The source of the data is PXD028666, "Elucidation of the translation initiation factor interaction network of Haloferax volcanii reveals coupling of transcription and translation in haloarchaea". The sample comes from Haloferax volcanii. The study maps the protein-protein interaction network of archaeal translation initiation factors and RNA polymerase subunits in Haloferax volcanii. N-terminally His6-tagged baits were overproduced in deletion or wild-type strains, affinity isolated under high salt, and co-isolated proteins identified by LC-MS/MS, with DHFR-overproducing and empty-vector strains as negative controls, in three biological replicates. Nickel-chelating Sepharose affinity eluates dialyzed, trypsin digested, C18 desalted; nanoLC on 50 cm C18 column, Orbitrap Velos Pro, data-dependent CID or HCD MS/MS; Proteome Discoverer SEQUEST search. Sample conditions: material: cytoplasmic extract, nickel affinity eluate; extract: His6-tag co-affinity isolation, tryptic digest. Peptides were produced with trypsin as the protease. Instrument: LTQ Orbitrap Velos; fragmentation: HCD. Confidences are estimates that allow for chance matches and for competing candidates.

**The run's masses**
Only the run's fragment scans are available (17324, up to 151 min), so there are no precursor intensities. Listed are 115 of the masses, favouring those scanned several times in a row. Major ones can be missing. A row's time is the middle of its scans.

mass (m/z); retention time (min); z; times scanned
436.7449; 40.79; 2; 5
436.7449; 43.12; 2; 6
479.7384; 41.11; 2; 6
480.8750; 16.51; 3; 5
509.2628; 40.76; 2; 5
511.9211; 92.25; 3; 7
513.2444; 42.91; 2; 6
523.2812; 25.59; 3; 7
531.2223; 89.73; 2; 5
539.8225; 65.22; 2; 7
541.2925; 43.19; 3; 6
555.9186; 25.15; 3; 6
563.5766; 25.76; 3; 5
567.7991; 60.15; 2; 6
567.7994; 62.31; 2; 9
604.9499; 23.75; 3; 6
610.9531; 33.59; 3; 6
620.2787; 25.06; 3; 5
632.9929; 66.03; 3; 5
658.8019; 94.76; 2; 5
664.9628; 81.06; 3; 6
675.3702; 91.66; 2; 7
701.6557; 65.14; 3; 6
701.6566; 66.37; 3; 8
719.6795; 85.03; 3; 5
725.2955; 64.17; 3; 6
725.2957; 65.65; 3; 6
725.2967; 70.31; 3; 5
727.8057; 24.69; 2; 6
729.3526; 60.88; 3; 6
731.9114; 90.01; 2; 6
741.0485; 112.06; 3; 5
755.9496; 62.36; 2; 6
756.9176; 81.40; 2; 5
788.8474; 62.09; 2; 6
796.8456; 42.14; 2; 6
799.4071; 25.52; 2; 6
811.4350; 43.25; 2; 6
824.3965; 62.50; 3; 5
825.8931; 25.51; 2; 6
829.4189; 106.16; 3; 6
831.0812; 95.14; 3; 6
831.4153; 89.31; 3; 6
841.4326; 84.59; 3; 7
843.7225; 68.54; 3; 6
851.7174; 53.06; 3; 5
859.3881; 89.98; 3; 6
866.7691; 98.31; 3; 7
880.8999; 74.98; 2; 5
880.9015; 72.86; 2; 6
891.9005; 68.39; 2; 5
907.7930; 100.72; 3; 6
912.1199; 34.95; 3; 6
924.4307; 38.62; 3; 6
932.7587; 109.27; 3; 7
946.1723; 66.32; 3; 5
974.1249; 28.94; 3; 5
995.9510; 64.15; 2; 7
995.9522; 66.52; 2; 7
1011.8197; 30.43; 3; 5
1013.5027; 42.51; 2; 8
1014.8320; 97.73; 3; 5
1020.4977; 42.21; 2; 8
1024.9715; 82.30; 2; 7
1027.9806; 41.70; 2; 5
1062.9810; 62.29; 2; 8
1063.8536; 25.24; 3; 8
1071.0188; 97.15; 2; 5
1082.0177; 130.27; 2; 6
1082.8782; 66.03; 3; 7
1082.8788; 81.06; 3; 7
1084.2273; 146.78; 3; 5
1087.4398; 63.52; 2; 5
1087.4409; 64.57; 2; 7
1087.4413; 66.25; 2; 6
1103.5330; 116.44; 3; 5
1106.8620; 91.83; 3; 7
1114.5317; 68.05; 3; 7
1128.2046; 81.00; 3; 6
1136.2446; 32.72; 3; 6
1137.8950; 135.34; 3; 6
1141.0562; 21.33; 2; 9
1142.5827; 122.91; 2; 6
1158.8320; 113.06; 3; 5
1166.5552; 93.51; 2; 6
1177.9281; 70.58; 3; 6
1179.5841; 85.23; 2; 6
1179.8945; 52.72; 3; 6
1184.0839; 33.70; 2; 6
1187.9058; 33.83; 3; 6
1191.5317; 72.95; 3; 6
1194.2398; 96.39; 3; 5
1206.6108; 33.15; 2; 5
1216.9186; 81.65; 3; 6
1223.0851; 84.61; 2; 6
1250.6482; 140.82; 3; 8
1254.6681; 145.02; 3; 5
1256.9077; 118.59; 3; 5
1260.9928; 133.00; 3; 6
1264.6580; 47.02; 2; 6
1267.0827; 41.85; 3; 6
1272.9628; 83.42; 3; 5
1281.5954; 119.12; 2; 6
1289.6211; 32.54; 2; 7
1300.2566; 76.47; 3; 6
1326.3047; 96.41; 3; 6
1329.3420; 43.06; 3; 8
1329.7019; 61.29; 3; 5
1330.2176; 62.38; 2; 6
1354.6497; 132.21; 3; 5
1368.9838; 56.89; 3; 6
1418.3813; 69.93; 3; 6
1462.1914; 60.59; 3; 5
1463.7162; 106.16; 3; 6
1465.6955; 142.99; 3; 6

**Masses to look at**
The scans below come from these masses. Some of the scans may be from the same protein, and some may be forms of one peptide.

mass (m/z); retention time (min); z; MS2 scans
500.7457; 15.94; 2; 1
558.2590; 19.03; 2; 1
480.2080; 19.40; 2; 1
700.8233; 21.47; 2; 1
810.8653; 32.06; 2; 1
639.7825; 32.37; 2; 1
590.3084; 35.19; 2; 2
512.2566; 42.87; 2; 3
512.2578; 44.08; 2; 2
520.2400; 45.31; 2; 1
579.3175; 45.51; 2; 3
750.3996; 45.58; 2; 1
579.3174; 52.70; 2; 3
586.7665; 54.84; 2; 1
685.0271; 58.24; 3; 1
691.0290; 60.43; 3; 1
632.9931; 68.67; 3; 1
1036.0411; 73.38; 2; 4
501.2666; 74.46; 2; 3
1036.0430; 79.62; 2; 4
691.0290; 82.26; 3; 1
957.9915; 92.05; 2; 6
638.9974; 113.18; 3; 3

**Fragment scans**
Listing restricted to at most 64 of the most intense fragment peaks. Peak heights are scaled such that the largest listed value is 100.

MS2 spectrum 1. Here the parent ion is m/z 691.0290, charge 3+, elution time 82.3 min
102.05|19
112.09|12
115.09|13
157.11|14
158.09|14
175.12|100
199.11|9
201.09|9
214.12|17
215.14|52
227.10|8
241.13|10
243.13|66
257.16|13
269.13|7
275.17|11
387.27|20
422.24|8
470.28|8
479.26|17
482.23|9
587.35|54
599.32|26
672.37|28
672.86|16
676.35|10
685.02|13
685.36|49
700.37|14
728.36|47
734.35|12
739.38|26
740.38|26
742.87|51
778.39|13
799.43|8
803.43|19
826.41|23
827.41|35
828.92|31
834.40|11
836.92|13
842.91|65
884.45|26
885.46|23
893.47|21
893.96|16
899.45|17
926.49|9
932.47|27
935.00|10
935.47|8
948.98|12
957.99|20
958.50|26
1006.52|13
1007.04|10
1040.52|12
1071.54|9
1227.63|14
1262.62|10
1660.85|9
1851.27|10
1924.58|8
Ranked matches:
- RELAEEVGVRETDAELVR 99%
Source protein: NUDIX domain-containing protein (JK351_12485, A0A8T5C3S2)
Fragment ions: [(175.12, "y1 +R"), (387.27, "y3 +LV"), (587.35, "y5 +AE"), (803.43, "y7 +TD"), (932.47, "y8 +E"), (672.37, "y12 2+"), (836.92, "y15 2+ +AEE"), (893.47, "y16 2+ +L"), (957.99, "y17 2+ +E"), (470.28, "b4"), (599.32, "b5 +E"), (728.36, "b6 +E"), (827.41, "b7 +V"), (884.45, "b8 +G"), (685.36, "b12 2+"), (742.87, "b13 2+ +D"), (778.39, "b14 2+ +A"), (842.91, "b15 2+ +E"), (899.45, "b16 2+ +L"), (948.98, "b17 2+ +V"), (157.11, "y1-H2O"), (158.09, "y1-NH3"), (257.16, "y2-NH3"), (1071.54, "y9-NH3"), (1227.63, "y11-NH3"), (269.13, "b2-NH3"), (676.35, "b12-H2O 2+"), (734.35, "b13-NH3 2+"), (834.40, "b15-NH3 2+"), (799.43, "a7"), (685.02, "parent-H2O 3+"), (201.09, "AE internal"), (215.14, "EL-CO internal"), (243.13, "EL internal"), (102.05, "immonium E"), (112.09, "immonium R-NH3"), (958.50, "y17 2+ isotope")]

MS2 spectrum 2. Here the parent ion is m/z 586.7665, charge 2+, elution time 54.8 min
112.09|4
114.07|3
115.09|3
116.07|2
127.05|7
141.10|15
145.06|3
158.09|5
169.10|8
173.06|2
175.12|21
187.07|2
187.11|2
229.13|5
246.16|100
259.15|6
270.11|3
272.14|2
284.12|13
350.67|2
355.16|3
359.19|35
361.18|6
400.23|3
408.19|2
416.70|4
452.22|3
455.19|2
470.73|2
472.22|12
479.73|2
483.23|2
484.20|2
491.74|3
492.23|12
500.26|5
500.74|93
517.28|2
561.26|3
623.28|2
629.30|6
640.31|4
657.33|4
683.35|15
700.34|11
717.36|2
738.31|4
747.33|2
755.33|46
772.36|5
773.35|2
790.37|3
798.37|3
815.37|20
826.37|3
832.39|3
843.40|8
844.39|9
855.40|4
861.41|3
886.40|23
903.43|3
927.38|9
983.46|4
Ranked matches:
- GDPADAERDAR 99%
Source protein: NUDIX domain-containing protein (JK351_12485, A0A8T5C3S2)
Fragment ions: [(175.12, "y1 +R"), (246.16, "y2 +A"), (361.18, "y3 +D"), (517.28, "y4 +R"), (717.36, "y6 +AE"), (359.19, "y6 2+"), (832.39, "y7 +D"), (416.70, "y7 2+"), (903.43, "y8 +A"), (452.22, "y8 2+"), (500.74, "y9 2+ +P"), (173.06, "b2 +GD"), (270.11, "b3 +P"), (927.38, "b9"), (158.09, "y1-NH3"), (229.13, "y2-NH3"), (500.26, "y4-NH3"), (629.30, "y5-NH3"), (700.34, "y6-NH3"), (350.67, "y6-NH3 2+"), (815.37, "y7-NH3"), (408.19, "y7-NH3 2+"), (886.40, "y8-NH3"), (983.46, "y9-NH3"), (491.74, "y9-H2O 2+"), (492.23, "y9-NH3 2+"), (455.19, "b9-H2O 2+"), (145.06, "a2"), (141.10, "PA-CO internal"), (169.10, "PA internal"), (187.07, "AD internal"), (272.14, "RD internal"), (284.12, "DPA internal"), (355.16, "PADA internal"), (472.22, "DAER internal"), (484.20, "PADAE internal"), (640.31, "PADAER internal"), (112.09, "immonium R-NH3")]

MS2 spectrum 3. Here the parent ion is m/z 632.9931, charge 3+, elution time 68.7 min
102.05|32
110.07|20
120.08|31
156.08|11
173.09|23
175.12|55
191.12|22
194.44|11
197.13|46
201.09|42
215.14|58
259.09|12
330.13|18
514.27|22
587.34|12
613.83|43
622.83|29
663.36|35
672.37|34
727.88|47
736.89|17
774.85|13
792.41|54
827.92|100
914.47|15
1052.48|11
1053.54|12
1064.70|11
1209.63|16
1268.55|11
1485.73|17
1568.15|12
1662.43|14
Ranked matches: no confident match

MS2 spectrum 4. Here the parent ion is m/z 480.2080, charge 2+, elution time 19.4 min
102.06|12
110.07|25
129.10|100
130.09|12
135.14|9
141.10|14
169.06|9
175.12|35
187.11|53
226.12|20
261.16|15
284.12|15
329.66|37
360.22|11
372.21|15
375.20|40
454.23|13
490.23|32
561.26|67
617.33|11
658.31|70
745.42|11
Ranked matches:
- EGDPADAER 99%
Source protein: NUDIX domain-containing protein (JK351_12485, A0A8T5C3S2)
Fragment ions: [(175.12, "y1 +R"), (375.20, "y3 +AE"), (490.23, "y4 +D"), (561.26, "y5 +A"), (658.31, "y6 +P"), (329.66, "y6 2+"), (169.06, "b2-H2O"), (102.06, "a1"), (284.12, "DPA internal")]

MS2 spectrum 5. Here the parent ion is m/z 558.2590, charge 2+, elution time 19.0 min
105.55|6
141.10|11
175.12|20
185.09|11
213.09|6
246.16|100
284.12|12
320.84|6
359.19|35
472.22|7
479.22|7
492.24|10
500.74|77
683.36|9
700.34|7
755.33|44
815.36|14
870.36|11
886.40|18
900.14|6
Relative to scan 2, this peptide measures about 57.01 Da lighter. The peaks in common include scan 2's y1, y2, y6 2+ and y9 2+. Moved by the same mass: scan 2's b9 to 870.36 (b8 here).
Ranked matches:
- DPADAERDAR 99%
Source protein: NUDIX domain-containing protein (JK351_12485, A0A8T5C3S2)
Fragment ions: [(175.12, "y1 +R"), (246.16, "y2 +A"), (359.19, "y6 2+"), (500.74, "y9 2+ +PAD"), (213.09, "b2 +DP"), (284.12, "b3 +A"), (755.33, "b7"), (870.36, "b8 +D"), (700.34, "y6-NH3"), (815.36, "y7-NH3"), (886.40, "y8-NH3"), (185.09, "a2"), (472.22, "DAER internal")]

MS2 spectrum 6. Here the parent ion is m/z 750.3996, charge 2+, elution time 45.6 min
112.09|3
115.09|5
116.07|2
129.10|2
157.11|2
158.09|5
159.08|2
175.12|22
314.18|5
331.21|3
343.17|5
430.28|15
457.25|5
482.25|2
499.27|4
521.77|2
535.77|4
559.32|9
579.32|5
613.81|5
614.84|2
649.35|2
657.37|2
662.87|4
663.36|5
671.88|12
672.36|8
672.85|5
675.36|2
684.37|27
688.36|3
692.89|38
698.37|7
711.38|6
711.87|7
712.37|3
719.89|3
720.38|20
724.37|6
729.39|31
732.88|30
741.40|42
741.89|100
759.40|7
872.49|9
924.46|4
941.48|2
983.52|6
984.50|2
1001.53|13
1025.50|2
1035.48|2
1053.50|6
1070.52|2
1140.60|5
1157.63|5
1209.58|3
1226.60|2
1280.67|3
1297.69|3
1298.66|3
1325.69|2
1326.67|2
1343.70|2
Ranked matches:
- DARRELAEEVGVR 99%
Source protein: NUDIX domain-containing protein (JK351_12485, A0A8T5C3S2)
Fragment ions: [(175.12, "y1 +R"), (331.21, "y3 +GV"), (430.28, "y4 +V"), (559.32, "y5 +E"), (688.36, "y6 +E"), (759.40, "y7 +A"), (872.49, "y8 +L"), (1001.53, "y9 +E"), (1157.63, "y10 +R"), (579.32, "y10 2+"), (657.37, "y11 2+ +R"), (692.89, "y12 2+ +A"), (343.17, "b3 +DAR"), (499.27, "b4 +R"), (741.40, "b6 +EL"), (941.48, "b8 +AE"), (1070.52, "b9 +E"), (535.77, "b9 2+"), (1226.60, "b11 +VG"), (613.81, "b11 2+"), (1325.69, "b12 +V"), (157.11, "y1-H2O"), (158.09, "y1-NH3"), (314.18, "y3-NH3"), (983.52, "y9-H2O"), (984.50, "y9-NH3"), (1140.60, "y10-NH3"), (684.37, "y12-NH3 2+"), (482.25, "b4-NH3"), (724.37, "b6-NH3"), (924.46, "b8-NH3"), (1053.50, "b9-NH3"), (1209.58, "b11-NH3"), (159.08, "a2"), (1297.69, "a12"), (741.89, "parent-NH3 2+"), (112.09, "immonium R-NH3")]

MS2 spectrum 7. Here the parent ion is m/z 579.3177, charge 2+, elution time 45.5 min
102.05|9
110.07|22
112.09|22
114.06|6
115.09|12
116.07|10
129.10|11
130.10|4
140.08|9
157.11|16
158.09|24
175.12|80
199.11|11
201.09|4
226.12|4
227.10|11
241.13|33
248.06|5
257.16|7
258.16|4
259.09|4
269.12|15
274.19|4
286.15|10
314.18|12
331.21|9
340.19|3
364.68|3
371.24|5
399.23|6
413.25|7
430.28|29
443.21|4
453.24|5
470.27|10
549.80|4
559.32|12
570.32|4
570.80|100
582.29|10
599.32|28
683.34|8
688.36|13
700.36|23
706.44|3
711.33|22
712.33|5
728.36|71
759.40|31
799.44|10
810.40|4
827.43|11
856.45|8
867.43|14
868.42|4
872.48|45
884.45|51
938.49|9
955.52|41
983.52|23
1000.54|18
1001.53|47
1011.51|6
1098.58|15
Against scan 6, this peptide measures about 342.16 Da lighter. The peaks in common include that scan's y1, y3, y4, y5, y6, y7, y8 and y9. Shifted by that mass, divided by the ion's charge: scan 6's b6 to 399.23 (b3 here), b8 to 599.32 (b5 here), b9 to 728.36 (b6 here), b9 2+ to 364.68 (b6 2+ here), b11 to 884.45 (b8 here).
Ranked matches:
- RELAEEVGVR 99%
Source protein: NUDIX domain-containing protein (JK351_12485, A0A8T5C3S2)
Fragment ions: [(175.12, "y1 +R"), (274.19, "y2 +V"), (331.21, "y3 +G"), (430.28, "y4 +V"), (559.32, "y5 +E"), (688.36, "y6 +E"), (759.40, "y7 +A"), (872.48, "y8 +L"), (1001.53, "y9 +E"), (286.15, "b2 +RE"), (399.23, "b3 +L"), (470.27, "b4 +A"), (599.32, "b5 +E"), (728.36, "b6 +E"), (364.68, "b6 2+"), (827.43, "b7 +V"), (884.45, "b8 +G"), (983.52, "b9 +V"), (157.11, "y1-H2O"), (158.09, "y1-NH3"), (257.16, "y2-NH3"), (314.18, "y3-NH3"), (413.25, "y4-NH3"), (269.12, "b2-NH3"), (453.24, "b4-NH3"), (582.29, "b5-NH3"), (711.33, "b6-NH3"), (810.40, "b7-NH3"), (867.43, "b8-NH3"), (258.16, "a2"), (371.24, "a3"), (700.36, "a6"), (799.44, "a7"), (856.45, "a8"), (955.52, "a9"), (570.32, "parent-H2O 2+"), (570.80, "parent-NH3 2+"), (201.09, "AE internal"), (259.09, "EE internal"), (102.05, "immonium E"), (112.09, "immonium R-NH3")]

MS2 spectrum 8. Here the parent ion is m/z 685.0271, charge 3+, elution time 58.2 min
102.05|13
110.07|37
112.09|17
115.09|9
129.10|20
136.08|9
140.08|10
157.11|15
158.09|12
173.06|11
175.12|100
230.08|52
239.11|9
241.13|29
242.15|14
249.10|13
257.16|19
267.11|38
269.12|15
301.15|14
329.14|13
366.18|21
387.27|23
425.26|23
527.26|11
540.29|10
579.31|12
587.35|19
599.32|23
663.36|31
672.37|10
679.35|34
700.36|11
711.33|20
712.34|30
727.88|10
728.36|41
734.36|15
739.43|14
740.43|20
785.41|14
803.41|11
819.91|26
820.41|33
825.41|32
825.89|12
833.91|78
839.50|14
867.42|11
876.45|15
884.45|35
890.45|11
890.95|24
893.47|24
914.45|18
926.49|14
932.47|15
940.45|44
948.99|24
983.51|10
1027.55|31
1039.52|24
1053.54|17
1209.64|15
Ranked matches: unassigned

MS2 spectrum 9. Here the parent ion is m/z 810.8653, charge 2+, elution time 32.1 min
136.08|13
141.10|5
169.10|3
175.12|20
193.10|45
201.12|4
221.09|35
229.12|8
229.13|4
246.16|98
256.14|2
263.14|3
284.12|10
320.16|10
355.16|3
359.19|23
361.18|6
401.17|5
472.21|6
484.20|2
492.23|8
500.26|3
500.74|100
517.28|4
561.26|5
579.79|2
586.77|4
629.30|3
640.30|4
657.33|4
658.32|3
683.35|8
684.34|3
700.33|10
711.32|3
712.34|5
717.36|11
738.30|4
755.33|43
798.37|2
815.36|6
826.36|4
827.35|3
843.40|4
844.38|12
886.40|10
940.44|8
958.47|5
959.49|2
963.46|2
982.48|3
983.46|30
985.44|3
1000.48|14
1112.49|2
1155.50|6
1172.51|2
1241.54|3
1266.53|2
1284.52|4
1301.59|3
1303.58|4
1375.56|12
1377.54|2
Compared with scan 2, the neutral mass is about 448.20 Da heavier. Shared peaks include scan 2's y1, y2, y3, y4, y6 and y9 2+. Shifted by that mass: scan 2's b9 to 1375.56 (b13 here).
Ranked matches:
- GYVEGDPADAERDAR 99%
Source protein: NUDIX domain-containing protein (JK351_12485, A0A8T5C3S2)
Fragment ions: [(175.12, "y1 +R"), (246.16, "y2 +A"), (361.18, "y3 +D"), (517.28, "y4 +R"), (717.36, "y6 +AE"), (1000.48, "y9 +PAD"), (500.74, "y9 2+"), (586.77, "y11 2+ +GD"), (221.09, "b2 +GY"), (320.16, "b3 +V"), (1375.56, "b13"), (500.26, "y4-NH3"), (629.30, "y5-NH3"), (700.33, "y6-NH3"), (815.36, "y7-NH3"), (886.40, "y8-NH3"), (983.46, "y9-NH3"), (492.23, "y9-NH3 2+"), (1155.50, "y11-NH3"), (193.10, "a2"), (141.10, "PA-CO internal"), (169.10, "PA internal"), (201.12, "VE-CO internal"), (229.12, "VE internal"), (284.12, "DPA internal"), (355.16, "PADA internal"), (401.17, "VEGD internal"), (472.21, "DAER internal"), (484.20, "PADAE internal"), (640.30, "PADAER internal"), (136.08, "immonium Y")]

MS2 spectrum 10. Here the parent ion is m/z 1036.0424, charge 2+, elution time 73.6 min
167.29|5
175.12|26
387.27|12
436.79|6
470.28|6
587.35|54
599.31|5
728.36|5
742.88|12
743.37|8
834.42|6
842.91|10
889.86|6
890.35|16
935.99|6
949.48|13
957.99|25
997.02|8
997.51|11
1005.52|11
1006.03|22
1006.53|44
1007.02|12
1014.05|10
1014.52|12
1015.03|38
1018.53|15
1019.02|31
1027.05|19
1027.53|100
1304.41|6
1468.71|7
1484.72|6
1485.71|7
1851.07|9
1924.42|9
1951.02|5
The same neutral mass as scan 1, at another charge, but 9 min earlier. Recurring here: scan 1's b5, b6, b13 2+, b15 2+, y1, y3, y5 and y17 2+.
Ranked matches:
- RELAEEVGVRETDAELVR 90%
Source protein: NUDIX domain-containing protein (JK351_12485, A0A8T5C3S2)
Fragment ions: [(175.12, "y1 +R"), (387.27, "y3 +LV"), (587.35, "y5 +AE"), (957.99, "y17 2+"), (470.28, "b4"), (599.31, "b5 +E"), (728.36, "b6 +E"), (1484.72, "b13"), (742.88, "b13 2+"), (842.91, "b15 2+ +AE"), (949.48, "y17-NH3 2+"), (1027.05, "parent-H2O 2+"), (1027.53, "parent-NH3 2+"), (1485.71, "b13 isotope")]

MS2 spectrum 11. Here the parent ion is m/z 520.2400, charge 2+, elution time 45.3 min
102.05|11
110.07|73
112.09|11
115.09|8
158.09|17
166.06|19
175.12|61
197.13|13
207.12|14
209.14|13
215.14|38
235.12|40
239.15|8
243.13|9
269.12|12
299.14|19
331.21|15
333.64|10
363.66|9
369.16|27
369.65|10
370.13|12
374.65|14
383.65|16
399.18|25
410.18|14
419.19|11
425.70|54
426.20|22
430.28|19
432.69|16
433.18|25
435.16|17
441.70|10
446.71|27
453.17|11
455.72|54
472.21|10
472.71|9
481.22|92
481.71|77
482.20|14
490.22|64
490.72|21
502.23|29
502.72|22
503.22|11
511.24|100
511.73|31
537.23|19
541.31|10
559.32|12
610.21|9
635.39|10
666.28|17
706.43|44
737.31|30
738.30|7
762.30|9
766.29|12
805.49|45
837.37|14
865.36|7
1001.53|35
Relative to scan 7, this peptide measures about 118.16 Da lighter. The peaks in common include scan 7's y1, y3, y4 and y5. Moved by the same mass: that scan's b6 to 610.21 (b5 here), b8 to 766.29 (b7 here), b9 to 865.36 (b8 here).
Ranked matches:
- ELAEEVGVR, carrying a calcium ion in place of two protons (+37.947 Da) at an undetermined site 90%
Source protein: NUDIX domain-containing protein (JK351_12485, A0A8T5C3S2)
Fragment ions: [(175.12, "y1 +R"), (331.21, "y3 +GV"), (430.28, "y4 +V"), (559.32, "y5 +E"), (363.66, "y6 2+ +E(+37.95)"), (399.18, "y7 2+ +A"), (455.72, "y8 2+ +L"), (243.13, "b2 +EL"), (610.21, "b5 +AE(+37.95)E"), (766.29, "b7 +VG"), (865.36, "b8 +V"), (158.09, "y1-NH3"), (541.31, "y5-H2O"), (446.71, "y8-H2O 2+"), (102.05, "a1"), (215.14, "a2"), (738.30, "a7"), (837.37, "a8"), (511.24, "parent-H2O 2+"), (511.73, "parent-NH3 2+"), (112.09, "immonium R-NH3")]

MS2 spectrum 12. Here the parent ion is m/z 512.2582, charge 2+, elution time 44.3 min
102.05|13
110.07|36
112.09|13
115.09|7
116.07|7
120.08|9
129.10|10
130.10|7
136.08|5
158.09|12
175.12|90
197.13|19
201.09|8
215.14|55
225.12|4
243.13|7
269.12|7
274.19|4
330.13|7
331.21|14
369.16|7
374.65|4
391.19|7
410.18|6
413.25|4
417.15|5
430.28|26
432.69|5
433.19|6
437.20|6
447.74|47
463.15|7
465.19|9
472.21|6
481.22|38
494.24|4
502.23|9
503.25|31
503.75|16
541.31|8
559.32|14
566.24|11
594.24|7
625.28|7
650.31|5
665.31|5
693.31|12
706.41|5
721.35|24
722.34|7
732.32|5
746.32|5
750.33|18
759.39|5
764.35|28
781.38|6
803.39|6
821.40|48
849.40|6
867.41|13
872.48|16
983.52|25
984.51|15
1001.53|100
Compared with scan 11, the neutral mass is about 15.96 Da lighter. Shared peaks include scan 11's b2, y1, y3, y4 and y5. Moved by the same mass, divided by the ion's charge: that scan's b5 to 594.24, b7 to 750.33, b8 to 849.40, y7 2+ to 391.19, y8 2+ to 447.74.
Ranked matches:
- ELAEEVGVR with a sodium ion in place of a proton (+21.982 Da); the site is not settled 90%
Source protein: NUDIX domain-containing protein (JK351_12485, A0A8T5C3S2)
Fragment ions: [(175.12, "y1 +R"), (274.19, "y2 +V"), (331.21, "y3 +G"), (430.28, "y4 +V"), (559.32, "y5 +E"), (781.38, "y7 +AE(+21.98)"), (391.19, "y7 2+"), (447.74, "y8 2+ +L"), (243.13, "b2 +EL"), (465.19, "b4 +AE(+21.98)"), (594.24, "b5 +E"), (750.33, "b7 +VG"), (849.40, "b8 +V"), (158.09, "y1-NH3"), (413.25, "y4-NH3"), (541.31, "y5-H2O"), (764.35, "y7-NH3"), (225.12, "b2-H2O"), (732.32, "b7-H2O"), (102.05, "a1"), (215.14, "a2"), (437.20, "a4"), (566.24, "a5"), (722.34, "a7"), (821.40, "a8"), (503.25, "parent-H2O 2+"), (503.75, "parent-NH3 2+"), (112.09, "immonium R-NH3")]

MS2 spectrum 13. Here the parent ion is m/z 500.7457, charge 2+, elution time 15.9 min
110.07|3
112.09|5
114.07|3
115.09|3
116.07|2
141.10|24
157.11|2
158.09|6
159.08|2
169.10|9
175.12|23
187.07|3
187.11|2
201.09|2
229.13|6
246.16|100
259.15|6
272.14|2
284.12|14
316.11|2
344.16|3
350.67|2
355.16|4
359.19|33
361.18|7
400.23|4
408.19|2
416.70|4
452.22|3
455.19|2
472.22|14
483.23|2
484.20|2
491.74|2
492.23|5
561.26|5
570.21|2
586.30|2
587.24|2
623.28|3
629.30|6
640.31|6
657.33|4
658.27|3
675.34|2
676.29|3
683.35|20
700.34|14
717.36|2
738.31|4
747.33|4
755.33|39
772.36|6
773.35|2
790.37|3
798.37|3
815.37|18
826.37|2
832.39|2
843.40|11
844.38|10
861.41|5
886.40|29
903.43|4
Relative to scan 5, this peptide measures about 115.03 Da lighter. Recurring here: that scan's y1, y2 and y6 2+. Shifted by that mass: that scan's b3 to 169.10 (b2 here), b7 to 640.31 (b6 here), b8 to 755.33 (b7 here).
Ranked matches:
- PADAERDAR 99%
Source protein: NUDIX domain-containing protein (JK351_12485, A0A8T5C3S2)
Fragment ions: [(175.12, "y1 +R"), (246.16, "y2 +A"), (361.18, "y3 +D"), (259.15, "y4 2+ +R"), (717.36, "y6 +AE"), (359.19, "y6 2+"), (832.39, "y7 +D"), (416.70, "y7 2+"), (903.43, "y8 +A"), (452.22, "y8 2+"), (169.10, "b2 +PA"), (284.12, "b3 +D"), (355.16, "b4 +A"), (484.20, "b5 +E"), (640.31, "b6 +R"), (755.33, "b7 +D"), (826.37, "b8 +A"), (157.11, "y1-H2O"), (158.09, "y1-NH3"), (229.13, "y2-NH3"), (344.16, "y3-NH3"), (629.30, "y5-NH3"), (700.34, "y6-NH3"), (350.67, "y6-NH3 2+"), (815.37, "y7-NH3"), (408.19, "y7-NH3 2+"), (886.40, "y8-NH3"), (623.28, "b6-NH3"), (738.31, "b7-NH3"), (141.10, "a2"), (798.37, "a8"), (491.74, "parent-H2O 2+"), (492.23, "parent-NH3 2+"), (159.08, "AD-CO internal"), (187.07, "AD internal"), (201.09, "AE internal"), (272.14, "RD internal"), (316.11, "DAE internal"), (472.22, "DAER internal"), (112.09, "immonium R-NH3")]

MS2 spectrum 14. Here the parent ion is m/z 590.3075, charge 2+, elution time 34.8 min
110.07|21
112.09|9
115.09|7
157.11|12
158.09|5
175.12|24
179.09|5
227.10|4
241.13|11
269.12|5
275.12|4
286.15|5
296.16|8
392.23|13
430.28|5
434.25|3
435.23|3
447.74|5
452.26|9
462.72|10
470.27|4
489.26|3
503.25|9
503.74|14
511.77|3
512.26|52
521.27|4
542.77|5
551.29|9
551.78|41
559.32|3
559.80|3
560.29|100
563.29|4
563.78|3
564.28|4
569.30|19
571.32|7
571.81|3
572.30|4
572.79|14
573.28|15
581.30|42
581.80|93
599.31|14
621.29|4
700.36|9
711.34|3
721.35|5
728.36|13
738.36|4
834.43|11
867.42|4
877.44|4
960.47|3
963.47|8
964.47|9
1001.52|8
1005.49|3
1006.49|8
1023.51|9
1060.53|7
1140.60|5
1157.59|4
Against scan 7, the neutral mass is about 21.98 Da heavier. Recurring here: that scan's b2, b4, b5, y1 and y4. Shifted by that mass: that scan's b9 to 1005.49, y5 to 581.30, y9 to 1023.51.
Ranked matches:
- RELAEEVGVR, carrying a sodium ion in place of a proton (+21.982 Da) at an undetermined site 90%
Source protein: NUDIX domain-containing protein (JK351_12485, A0A8T5C3S2)
Fragment ions: [(175.12, "y1 +R"), (430.28, "y4 +VGV"), (581.30, "y5 +E(+21.98)"), (447.74, "y8 2+ +LAE"), (1023.51, "y9 +E"), (512.26, "y9 2+"), (286.15, "b2 +RE"), (470.27, "b4 +LA"), (599.31, "b5 +E"), (1005.49, "b9"), (503.25, "b9 2+"), (157.11, "y1-H2O"), (158.09, "y1-NH3"), (563.29, "y5-H2O"), (564.28, "y5-NH3"), (877.44, "y8-NH3"), (1006.49, "y9-NH3"), (503.74, "y9-NH3 2+"), (269.12, "b2-NH3"), (452.26, "b4-H2O"), (571.32, "a5"), (581.80, "parent-NH3 2+"), (112.09, "immonium R-NH3")]

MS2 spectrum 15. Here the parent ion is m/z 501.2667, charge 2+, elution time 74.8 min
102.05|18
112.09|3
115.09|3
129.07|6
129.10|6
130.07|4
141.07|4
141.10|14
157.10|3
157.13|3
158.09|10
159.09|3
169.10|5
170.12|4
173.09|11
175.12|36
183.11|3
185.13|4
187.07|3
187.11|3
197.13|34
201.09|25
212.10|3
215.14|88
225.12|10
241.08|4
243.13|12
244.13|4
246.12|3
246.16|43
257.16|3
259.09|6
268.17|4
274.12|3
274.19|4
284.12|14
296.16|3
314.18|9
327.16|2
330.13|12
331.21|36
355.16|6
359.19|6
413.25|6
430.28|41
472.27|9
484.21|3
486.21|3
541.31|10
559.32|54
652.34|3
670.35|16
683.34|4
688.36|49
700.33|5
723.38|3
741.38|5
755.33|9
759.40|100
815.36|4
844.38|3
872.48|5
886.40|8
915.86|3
Compared with scan 12, the neutral mass is about 21.98 Da lighter. Shared peaks include that scan's b2, y1, y2, y3, y4 and y5. Shifted by that mass: that scan's y7 to 759.40.
Ranked matches:
- ELAEEVGVR 99%
Source protein: NUDIX domain-containing protein (JK351_12485, A0A8T5C3S2)
Fragment ions: [(175.12, "y1 +R"), (274.19, "y2 +V"), (331.21, "y3 +G"), (430.28, "y4 +V"), (559.32, "y5 +E"), (688.36, "y6 +E"), (759.40, "y7 +A"), (872.48, "y8 +L"), (243.13, "b2 +EL"), (158.09, "y1-NH3"), (257.16, "y2-NH3"), (314.18, "y3-NH3"), (413.25, "y4-NH3"), (541.31, "y5-H2O"), (670.35, "y6-H2O"), (741.38, "y7-H2O"), (225.12, "b2-H2O"), (296.16, "b3-H2O"), (102.05, "a1"), (215.14, "a2"), (129.10, "VG-CO internal"), (157.10, "VG internal"), (157.13, "LA-CO internal"), (173.09, "AE-CO internal"), (185.13, "LA internal"), (201.09, "AE internal"), (241.08, "EE-H2O internal"), (259.09, "EE internal"), (330.13, "AEE internal"), (112.09, "immonium R-NH3")]

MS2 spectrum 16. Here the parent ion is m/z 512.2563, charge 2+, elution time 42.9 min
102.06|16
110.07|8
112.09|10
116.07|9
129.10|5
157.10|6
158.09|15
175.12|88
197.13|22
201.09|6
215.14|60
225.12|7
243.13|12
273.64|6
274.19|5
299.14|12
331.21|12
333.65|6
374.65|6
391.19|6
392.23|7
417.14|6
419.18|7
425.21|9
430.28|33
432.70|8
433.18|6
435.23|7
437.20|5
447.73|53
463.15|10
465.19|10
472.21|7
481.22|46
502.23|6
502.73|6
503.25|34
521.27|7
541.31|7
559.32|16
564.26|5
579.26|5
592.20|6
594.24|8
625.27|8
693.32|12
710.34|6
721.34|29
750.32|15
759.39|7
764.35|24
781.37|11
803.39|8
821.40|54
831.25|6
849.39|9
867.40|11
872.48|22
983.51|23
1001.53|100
The same precursor as scan 12. Recurring here: that scan's b8, y1, y2, y3, y4, y5, y7 and y8 2+.
Ranked matches:
- ELAEEVGVR with a sodium ion in place of a proton (+21.982 Da); the site is not settled 90%
Source protein: NUDIX domain-containing protein (JK351_12485, A0A8T5C3S2)
Fragment ions: [(175.12, "y1 +R"), (274.19, "y2 +V"), (331.21, "y3 +G"), (430.28, "y4 +V"), (559.32, "y5 +E"), (710.34, "y6 +E(+21.98)"), (781.37, "y7 +A"), (447.73, "y8 2+ +L"), (243.13, "b2 +EL"), (465.19, "b4 +AE(+21.98)"), (594.24, "b5 +E"), (693.32, "b6 +V"), (750.32, "b7 +G"), (849.39, "b8 +V"), (158.09, "y1-NH3"), (541.31, "y5-H2O"), (764.35, "y7-NH3"), (225.12, "b2-H2O"), (102.06, "a1"), (215.14, "a2"), (437.20, "a4"), (821.40, "a8"), (503.25, "parent-H2O 2+"), (112.09, "immonium R-NH3")]

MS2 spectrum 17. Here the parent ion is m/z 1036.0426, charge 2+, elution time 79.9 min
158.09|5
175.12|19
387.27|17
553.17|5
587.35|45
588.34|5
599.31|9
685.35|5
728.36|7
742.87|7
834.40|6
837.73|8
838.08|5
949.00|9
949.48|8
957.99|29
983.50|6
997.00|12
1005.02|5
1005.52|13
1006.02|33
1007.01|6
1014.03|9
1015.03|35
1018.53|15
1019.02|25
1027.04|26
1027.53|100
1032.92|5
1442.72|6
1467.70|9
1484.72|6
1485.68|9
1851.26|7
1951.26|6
Same precursor as scan 10, but 6 min later. The peaks in common include that scan's b5, b6, b13, b13 2+, y1, y3, y5 and y17 2+.
Ranked matches:
- RELAEEVGVRETDAELVR 90%
Source protein: NUDIX domain-containing protein (JK351_12485, A0A8T5C3S2)
Fragment ions: [(175.12, "y1 +R"), (387.27, "y3 +LV"), (587.35, "y5 +AE"), (957.99, "y17 2+"), (599.31, "b5"), (728.36, "b6 +E"), (983.50, "b9 +VGV"), (685.35, "b12 2+ +RET"), (1484.72, "b13 +D"), (742.87, "b13 2+"), (949.00, "b17 2+"), (158.09, "y1-NH3"), (949.48, "y17-NH3 2+"), (1467.70, "b13-NH3"), (834.40, "b15-NH3 2+"), (1027.04, "parent-H2O 2+"), (1027.53, "parent-NH3 2+")]

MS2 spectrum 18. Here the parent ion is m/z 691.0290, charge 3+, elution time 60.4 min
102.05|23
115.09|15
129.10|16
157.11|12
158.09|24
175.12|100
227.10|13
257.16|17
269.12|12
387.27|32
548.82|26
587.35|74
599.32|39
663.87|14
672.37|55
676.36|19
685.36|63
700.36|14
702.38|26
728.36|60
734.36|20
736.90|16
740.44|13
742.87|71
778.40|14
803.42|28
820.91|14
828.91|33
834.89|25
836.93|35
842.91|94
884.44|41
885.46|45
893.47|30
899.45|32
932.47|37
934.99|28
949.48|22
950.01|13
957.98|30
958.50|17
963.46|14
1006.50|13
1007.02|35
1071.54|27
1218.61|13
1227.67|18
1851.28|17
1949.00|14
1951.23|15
The same precursor as scan 1, but 22 min earlier. Shared peaks include that scan's y3, y5, y7, y8, y12 2+, y15 2+, y16 2+ and y17 2+.
Ranked matches:
- RELAEEVGVRETDAELVR 99%
Source protein: NUDIX domain-containing protein (JK351_12485, A0A8T5C3S2)
Fragment ions: [(175.12, "y1 +R"), (387.27, "y3 +LV"), (587.35, "y5 +AE"), (702.38, "y6 +D"), (803.42, "y7 +T"), (932.47, "y8 +E"), (672.37, "y12 2+"), (736.90, "y13 2+ +E"), (836.93, "y15 2+ +AE"), (893.47, "y16 2+ +L"), (957.98, "y17 2+ +E"), (599.32, "b5"), (728.36, "b6 +E"), (884.44, "b8 +VG"), (685.36, "b12 2+"), (742.87, "b13 2+ +D"), (778.40, "b14 2+ +A"), (842.91, "b15 2+ +E"), (899.45, "b16 2+ +L"), (158.09, "y1-NH3"), (257.16, "y2-NH3"), (1071.54, "y9-NH3"), (663.87, "y12-NH3 2+"), (949.48, "y17-NH3 2+"), (269.12, "b2-NH3"), (676.36, "b12-H2O 2+"), (734.36, "b13-NH3 2+"), (700.36, "a6"), (102.05, "immonium E")]

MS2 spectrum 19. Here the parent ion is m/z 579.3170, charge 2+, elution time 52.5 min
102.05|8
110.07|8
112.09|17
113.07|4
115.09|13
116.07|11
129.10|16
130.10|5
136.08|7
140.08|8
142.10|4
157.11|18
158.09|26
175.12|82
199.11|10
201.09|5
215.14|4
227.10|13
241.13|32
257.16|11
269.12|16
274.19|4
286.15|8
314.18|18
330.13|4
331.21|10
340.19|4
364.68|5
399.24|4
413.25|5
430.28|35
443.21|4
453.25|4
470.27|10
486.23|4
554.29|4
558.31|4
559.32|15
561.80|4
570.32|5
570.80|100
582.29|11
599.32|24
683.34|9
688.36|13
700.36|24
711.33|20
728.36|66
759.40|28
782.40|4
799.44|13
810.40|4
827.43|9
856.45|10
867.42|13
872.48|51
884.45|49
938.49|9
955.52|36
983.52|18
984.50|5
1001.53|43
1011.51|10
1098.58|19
Same precursor as scan 7, but 7 min later. The peaks in common include that scan's y2, y3, y4, y5, y6, y7, y8 and y9.
Ranked matches:
- RELAEEVGVR 99%
Source protein: NUDIX domain-containing protein (JK351_12485, A0A8T5C3S2)
Fragment ions: [(175.12, "y1 +R"), (274.19, "y2 +V"), (331.21, "y3 +G"), (430.28, "y4 +V"), (559.32, "y5 +E"), (688.36, "y6 +E"), (759.40, "y7 +A"), (872.48, "y8 +L"), (1001.53, "y9 +E"), (286.15, "b2 +RE"), (399.24, "b3 +L"), (470.27, "b4 +A"), (599.32, "b5 +E"), (728.36, "b6 +E"), (364.68, "b6 2+"), (827.43, "b7 +V"), (884.45, "b8 +G"), (983.52, "b9 +V"), (157.11, "y1-H2O"), (158.09, "y1-NH3"), (257.16, "y2-NH3"), (314.18, "y3-NH3"), (413.25, "y4-NH3"), (984.50, "y9-NH3"), (269.12, "b2-NH3"), (453.25, "b4-NH3"), (582.29, "b5-NH3"), (711.33, "b6-NH3"), (810.40, "b7-NH3"), (867.42, "b8-NH3"), (700.36, "a6"), (799.44, "a7"), (856.45, "a8"), (955.52, "a9"), (570.80, "parent-NH3 2+"), (201.09, "AE internal"), (330.13, "AEE internal"), (443.21, "ELAE internal"), (102.05, "immonium E"), (112.09, "immonium R-NH3")]

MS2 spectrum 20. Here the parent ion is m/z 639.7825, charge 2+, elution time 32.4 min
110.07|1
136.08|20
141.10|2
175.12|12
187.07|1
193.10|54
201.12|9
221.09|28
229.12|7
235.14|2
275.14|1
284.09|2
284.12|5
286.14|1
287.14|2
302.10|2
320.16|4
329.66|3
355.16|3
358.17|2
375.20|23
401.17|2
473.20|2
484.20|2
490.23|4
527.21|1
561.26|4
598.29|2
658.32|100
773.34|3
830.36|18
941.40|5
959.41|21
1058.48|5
Relative to scan 4, the neutral mass is about 319.15 Da heavier. Shared peaks include scan 4's y1, y3, y4, y5, y6 and y6 2+.
Ranked matches:
- GYVEGDPADAER 99%
Source protein: NUDIX domain-containing protein (JK351_12485, A0A8T5C3S2)
Fragment ions: [(175.12, "y1 +R"), (375.20, "y3 +AE"), (490.23, "y4 +D"), (561.26, "y5 +A"), (658.32, "y6 +P"), (329.66, "y6 2+"), (773.34, "y7 +D"), (830.36, "y8 +G"), (959.41, "y9 +E"), (1058.48, "y10 +V"), (221.09, "b2 +GY"), (320.16, "b3 +V"), (287.14, "y2-NH3"), (358.17, "y3-NH3"), (473.20, "y4-NH3"), (941.40, "y9-H2O"), (193.10, "a2"), (187.07, "EG internal"), (201.12, "VE-CO internal"), (229.12, "VE internal"), (284.09, "EGD-H2O internal"), (284.12, "DPA internal"), (286.14, "VEG internal"), (302.10, "EGD internal"), (355.16, "PADA internal"), (401.17, "VEGD internal"), (484.20, "PADAE internal"), (136.08, "immonium Y")]

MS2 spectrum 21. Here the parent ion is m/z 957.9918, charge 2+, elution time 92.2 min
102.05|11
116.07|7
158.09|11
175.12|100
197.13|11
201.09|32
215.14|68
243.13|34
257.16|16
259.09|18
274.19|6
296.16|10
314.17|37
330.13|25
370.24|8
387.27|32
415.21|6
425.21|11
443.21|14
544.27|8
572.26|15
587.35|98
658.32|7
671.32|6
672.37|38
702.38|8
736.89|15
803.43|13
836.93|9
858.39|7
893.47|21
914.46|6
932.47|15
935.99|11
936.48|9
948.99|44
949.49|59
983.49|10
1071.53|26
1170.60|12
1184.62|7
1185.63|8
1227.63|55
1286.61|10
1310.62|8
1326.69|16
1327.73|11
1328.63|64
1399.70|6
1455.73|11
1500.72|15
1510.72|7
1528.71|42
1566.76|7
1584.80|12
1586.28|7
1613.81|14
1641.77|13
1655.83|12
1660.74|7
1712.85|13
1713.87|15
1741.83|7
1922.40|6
Against scan 1, this peptide measures about 156.10 Da lighter. The peaks in common include that scan's y1, y3, y5, y7, y8, y12 2+, y15 2+ and y16 2+. Moved by the same mass: that scan's b5 to 443.21 (b4 here), b6 to 572.26 (b5 here), b7 to 671.32 (b6 here).
Ranked matches:
- ELAEEVGVRETDAELVR 99%
Source protein: NUDIX domain-containing protein (JK351_12485, A0A8T5C3S2)
Fragment ions: [(175.12, "y1 +R"), (274.19, "y2 +V"), (387.27, "y3 +L"), (587.35, "y5 +AE"), (702.38, "y6 +D"), (803.43, "y7 +T"), (932.47, "y8 +E"), (672.37, "y12 2+"), (736.89, "y13 2+ +E"), (836.93, "y15 2+ +AE"), (893.47, "y16 2+ +L"), (243.13, "b2 +EL"), (314.17, "b3 +A"), (443.21, "b4 +E"), (572.26, "b5 +E"), (671.32, "b6 +V"), (1328.63, "b12"), (1528.71, "b14 +AE"), (158.09, "y1-NH3"), (257.16, "y2-NH3"), (370.24, "y3-NH3"), (914.46, "y8-H2O"), (1071.53, "y9-NH3"), (1170.60, "y10-NH3"), (1227.63, "y11-NH3"), (1326.69, "y12-NH3"), (1455.73, "y13-NH3"), (1584.80, "y14-NH3"), (1655.83, "y15-NH3"), (296.16, "b3-H2O"), (425.21, "b4-H2O"), (1310.62, "b12-H2O"), (1510.72, "b14-H2O"), (102.05, "a1"), (215.14, "a2"), (1500.72, "a14"), (948.99, "parent-H2O 2+"), (949.49, "parent-NH3 2+"), (201.09, "AE internal"), (259.09, "EE internal"), (330.13, "AEE internal")]

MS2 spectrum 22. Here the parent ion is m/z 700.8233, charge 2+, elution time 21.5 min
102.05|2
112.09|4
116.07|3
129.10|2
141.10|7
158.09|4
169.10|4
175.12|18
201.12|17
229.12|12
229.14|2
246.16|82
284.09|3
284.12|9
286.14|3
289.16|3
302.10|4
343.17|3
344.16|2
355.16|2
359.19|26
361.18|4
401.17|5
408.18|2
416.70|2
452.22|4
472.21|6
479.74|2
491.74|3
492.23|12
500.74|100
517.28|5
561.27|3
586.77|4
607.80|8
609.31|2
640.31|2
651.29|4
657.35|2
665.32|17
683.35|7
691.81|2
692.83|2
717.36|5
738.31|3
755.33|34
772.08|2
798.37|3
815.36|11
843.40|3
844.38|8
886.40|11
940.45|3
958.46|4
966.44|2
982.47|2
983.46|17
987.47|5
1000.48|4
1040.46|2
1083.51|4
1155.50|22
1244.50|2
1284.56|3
Relative to scan 9, this peptide measures about 220.08 Da lighter. The peaks in common include scan 9's y1, y2, y3, y4, y6, y9, y9 2+ and y11 2+. Moved by the same mass: that scan's b13 to 1155.50 (b11 here).
Ranked matches:
- VEGDPADAERDAR 99%
Source protein: NUDIX domain-containing protein (JK351_12485, A0A8T5C3S2)
Fragment ions: [(175.12, "y1 +R"), (246.16, "y2 +A"), (361.18, "y3 +D"), (517.28, "y4 +R"), (717.36, "y6 +AE"), (359.19, "y6 2+"), (416.70, "y7 2+ +D"), (452.22, "y8 2+ +A"), (1000.48, "y9 +P"), (500.74, "y9 2+"), (586.77, "y11 2+ +GD"), (651.29, "y12 2+ +E"), (229.12, "b2 +VE"), (286.14, "b3 +G"), (401.17, "b4 +D"), (755.33, "b8"), (1040.46, "b10 +ER"), (1155.50, "b11 +D"), (158.09, "y1-NH3"), (343.17, "y3-H2O"), (344.16, "y3-NH3"), (815.36, "y7-NH3"), (408.18, "y7-NH3 2+"), (886.40, "y8-NH3"), (982.47, "y9-H2O"), (983.46, "y9-NH3"), (491.74, "y9-H2O 2+"), (492.23, "y9-NH3 2+"), (1284.56, "y12-NH3"), (201.12, "a2"), (691.81, "parent-H2O 2+"), (141.10, "PA-CO internal"), (169.10, "PA internal"), (284.09, "EGD-H2O internal"), (284.12, "DPA internal"), (302.10, "EGD internal"), (355.16, "PADA internal"), (472.21, "DAER internal"), (102.05, "immonium E"), (112.09, "immonium R-NH3")]

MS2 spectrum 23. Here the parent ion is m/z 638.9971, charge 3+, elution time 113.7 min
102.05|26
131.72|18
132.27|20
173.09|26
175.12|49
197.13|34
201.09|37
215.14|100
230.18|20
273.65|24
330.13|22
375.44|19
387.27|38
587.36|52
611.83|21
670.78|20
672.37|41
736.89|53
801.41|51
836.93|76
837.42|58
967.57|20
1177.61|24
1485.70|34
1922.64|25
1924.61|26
Same neutral mass as scan 21, in a different charge state, but 22 min later. Recurring here: scan 21's y1, y3, y5, y12 2+, y13 2+ and y15 2+.
Ranked matches:
- ELAEEVGVRETDAELVR 90%
Source protein: NUDIX domain-containing protein (JK351_12485, A0A8T5C3S2)
Fragment ions: [(175.12, "y1 +R"), (387.27, "y3 +LV"), (587.36, "y5 +AE"), (672.37, "y12 2+"), (736.89, "y13 2+ +E"), (801.41, "y14 2+ +E"), (836.93, "y15 2+ +A"), (102.05, "a1"), (215.14, "a2"), (173.09, "AE-CO internal"), (201.09, "AE internal")]

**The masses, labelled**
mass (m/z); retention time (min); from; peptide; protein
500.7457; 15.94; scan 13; PADAERDAR; NUDIX domain-containing protein (A0A8T5C3S2)
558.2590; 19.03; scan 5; DPADAERDAR; NUDIX domain-containing protein (A0A8T5C3S2)
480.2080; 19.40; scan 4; EGDPADAER; NUDIX domain-containing protein (A0A8T5C3S2)
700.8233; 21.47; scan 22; VEGDPADAERDAR; NUDIX domain-containing protein (A0A8T5C3S2)
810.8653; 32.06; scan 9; GYVEGDPADAERDAR; NUDIX domain-containing protein (A0A8T5C3S2)
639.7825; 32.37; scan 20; GYVEGDPADAER; NUDIX domain-containing protein (A0A8T5C3S2)
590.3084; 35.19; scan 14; RELAEEVGVR with a sodium ion in place of a proton (+21.982 Da) (unlocalised); NUDIX domain-containing protein (A0A8T5C3S2)
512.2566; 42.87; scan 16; ELAEEVGVR with a sodium ion in place of a proton (+21.982 Da) (unlocalised); NUDIX domain-containing protein (A0A8T5C3S2)
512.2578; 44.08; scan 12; ELAEEVGVR with a sodium ion in place of a proton (+21.982 Da); the site is not settled; NUDIX domain-containing protein (A0A8T5C3S2)
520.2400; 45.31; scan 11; ELAEEVGVR + a calcium ion in place of two protons (+37.947 Da) (site open); NUDIX domain-containing protein (A0A8T5C3S2)
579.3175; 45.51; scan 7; RELAEEVGVR; NUDIX domain-containing protein (A0A8T5C3S2)
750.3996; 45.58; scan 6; DARRELAEEVGVR; NUDIX domain-containing protein (A0A8T5C3S2)
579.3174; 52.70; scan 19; RELAEEVGVR; NUDIX domain-containing protein (A0A8T5C3S2)
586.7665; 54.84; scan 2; GDPADAERDAR; NUDIX domain-containing protein (A0A8T5C3S2)
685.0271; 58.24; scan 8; unknown; -
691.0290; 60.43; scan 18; RELAEEVGVRETDAELVR; NUDIX domain-containing protein (A0A8T5C3S2)
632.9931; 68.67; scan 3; unknown; -
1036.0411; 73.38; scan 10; RELAEEVGVRETDAELVR; NUDIX domain-containing protein (A0A8T5C3S2)
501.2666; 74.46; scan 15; ELAEEVGVR; NUDIX domain-containing protein (A0A8T5C3S2)
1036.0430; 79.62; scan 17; RELAEEVGVRETDAELVR; NUDIX domain-containing protein (A0A8T5C3S2)
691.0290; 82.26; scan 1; RELAEEVGVRETDAELVR; NUDIX domain-containing protein (A0A8T5C3S2)
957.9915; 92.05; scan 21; ELAEEVGVRETDAELVR; NUDIX domain-containing protein (A0A8T5C3S2)
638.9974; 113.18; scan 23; ELAEEVGVRETDAELVR; NUDIX domain-containing protein (A0A8T5C3S2)

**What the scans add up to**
- Scans 1, 2, 4, 5, 6, 7, 9, 10, 11, 12, 13, 14, 15, 16, 17, 18, 19, 20, 21, 22 and 23: 12 peptides of NUDIX domain-containing protein (JK351_12485, A0A8T5C3S2). These scans cover residues 36-68 of its 413 residues.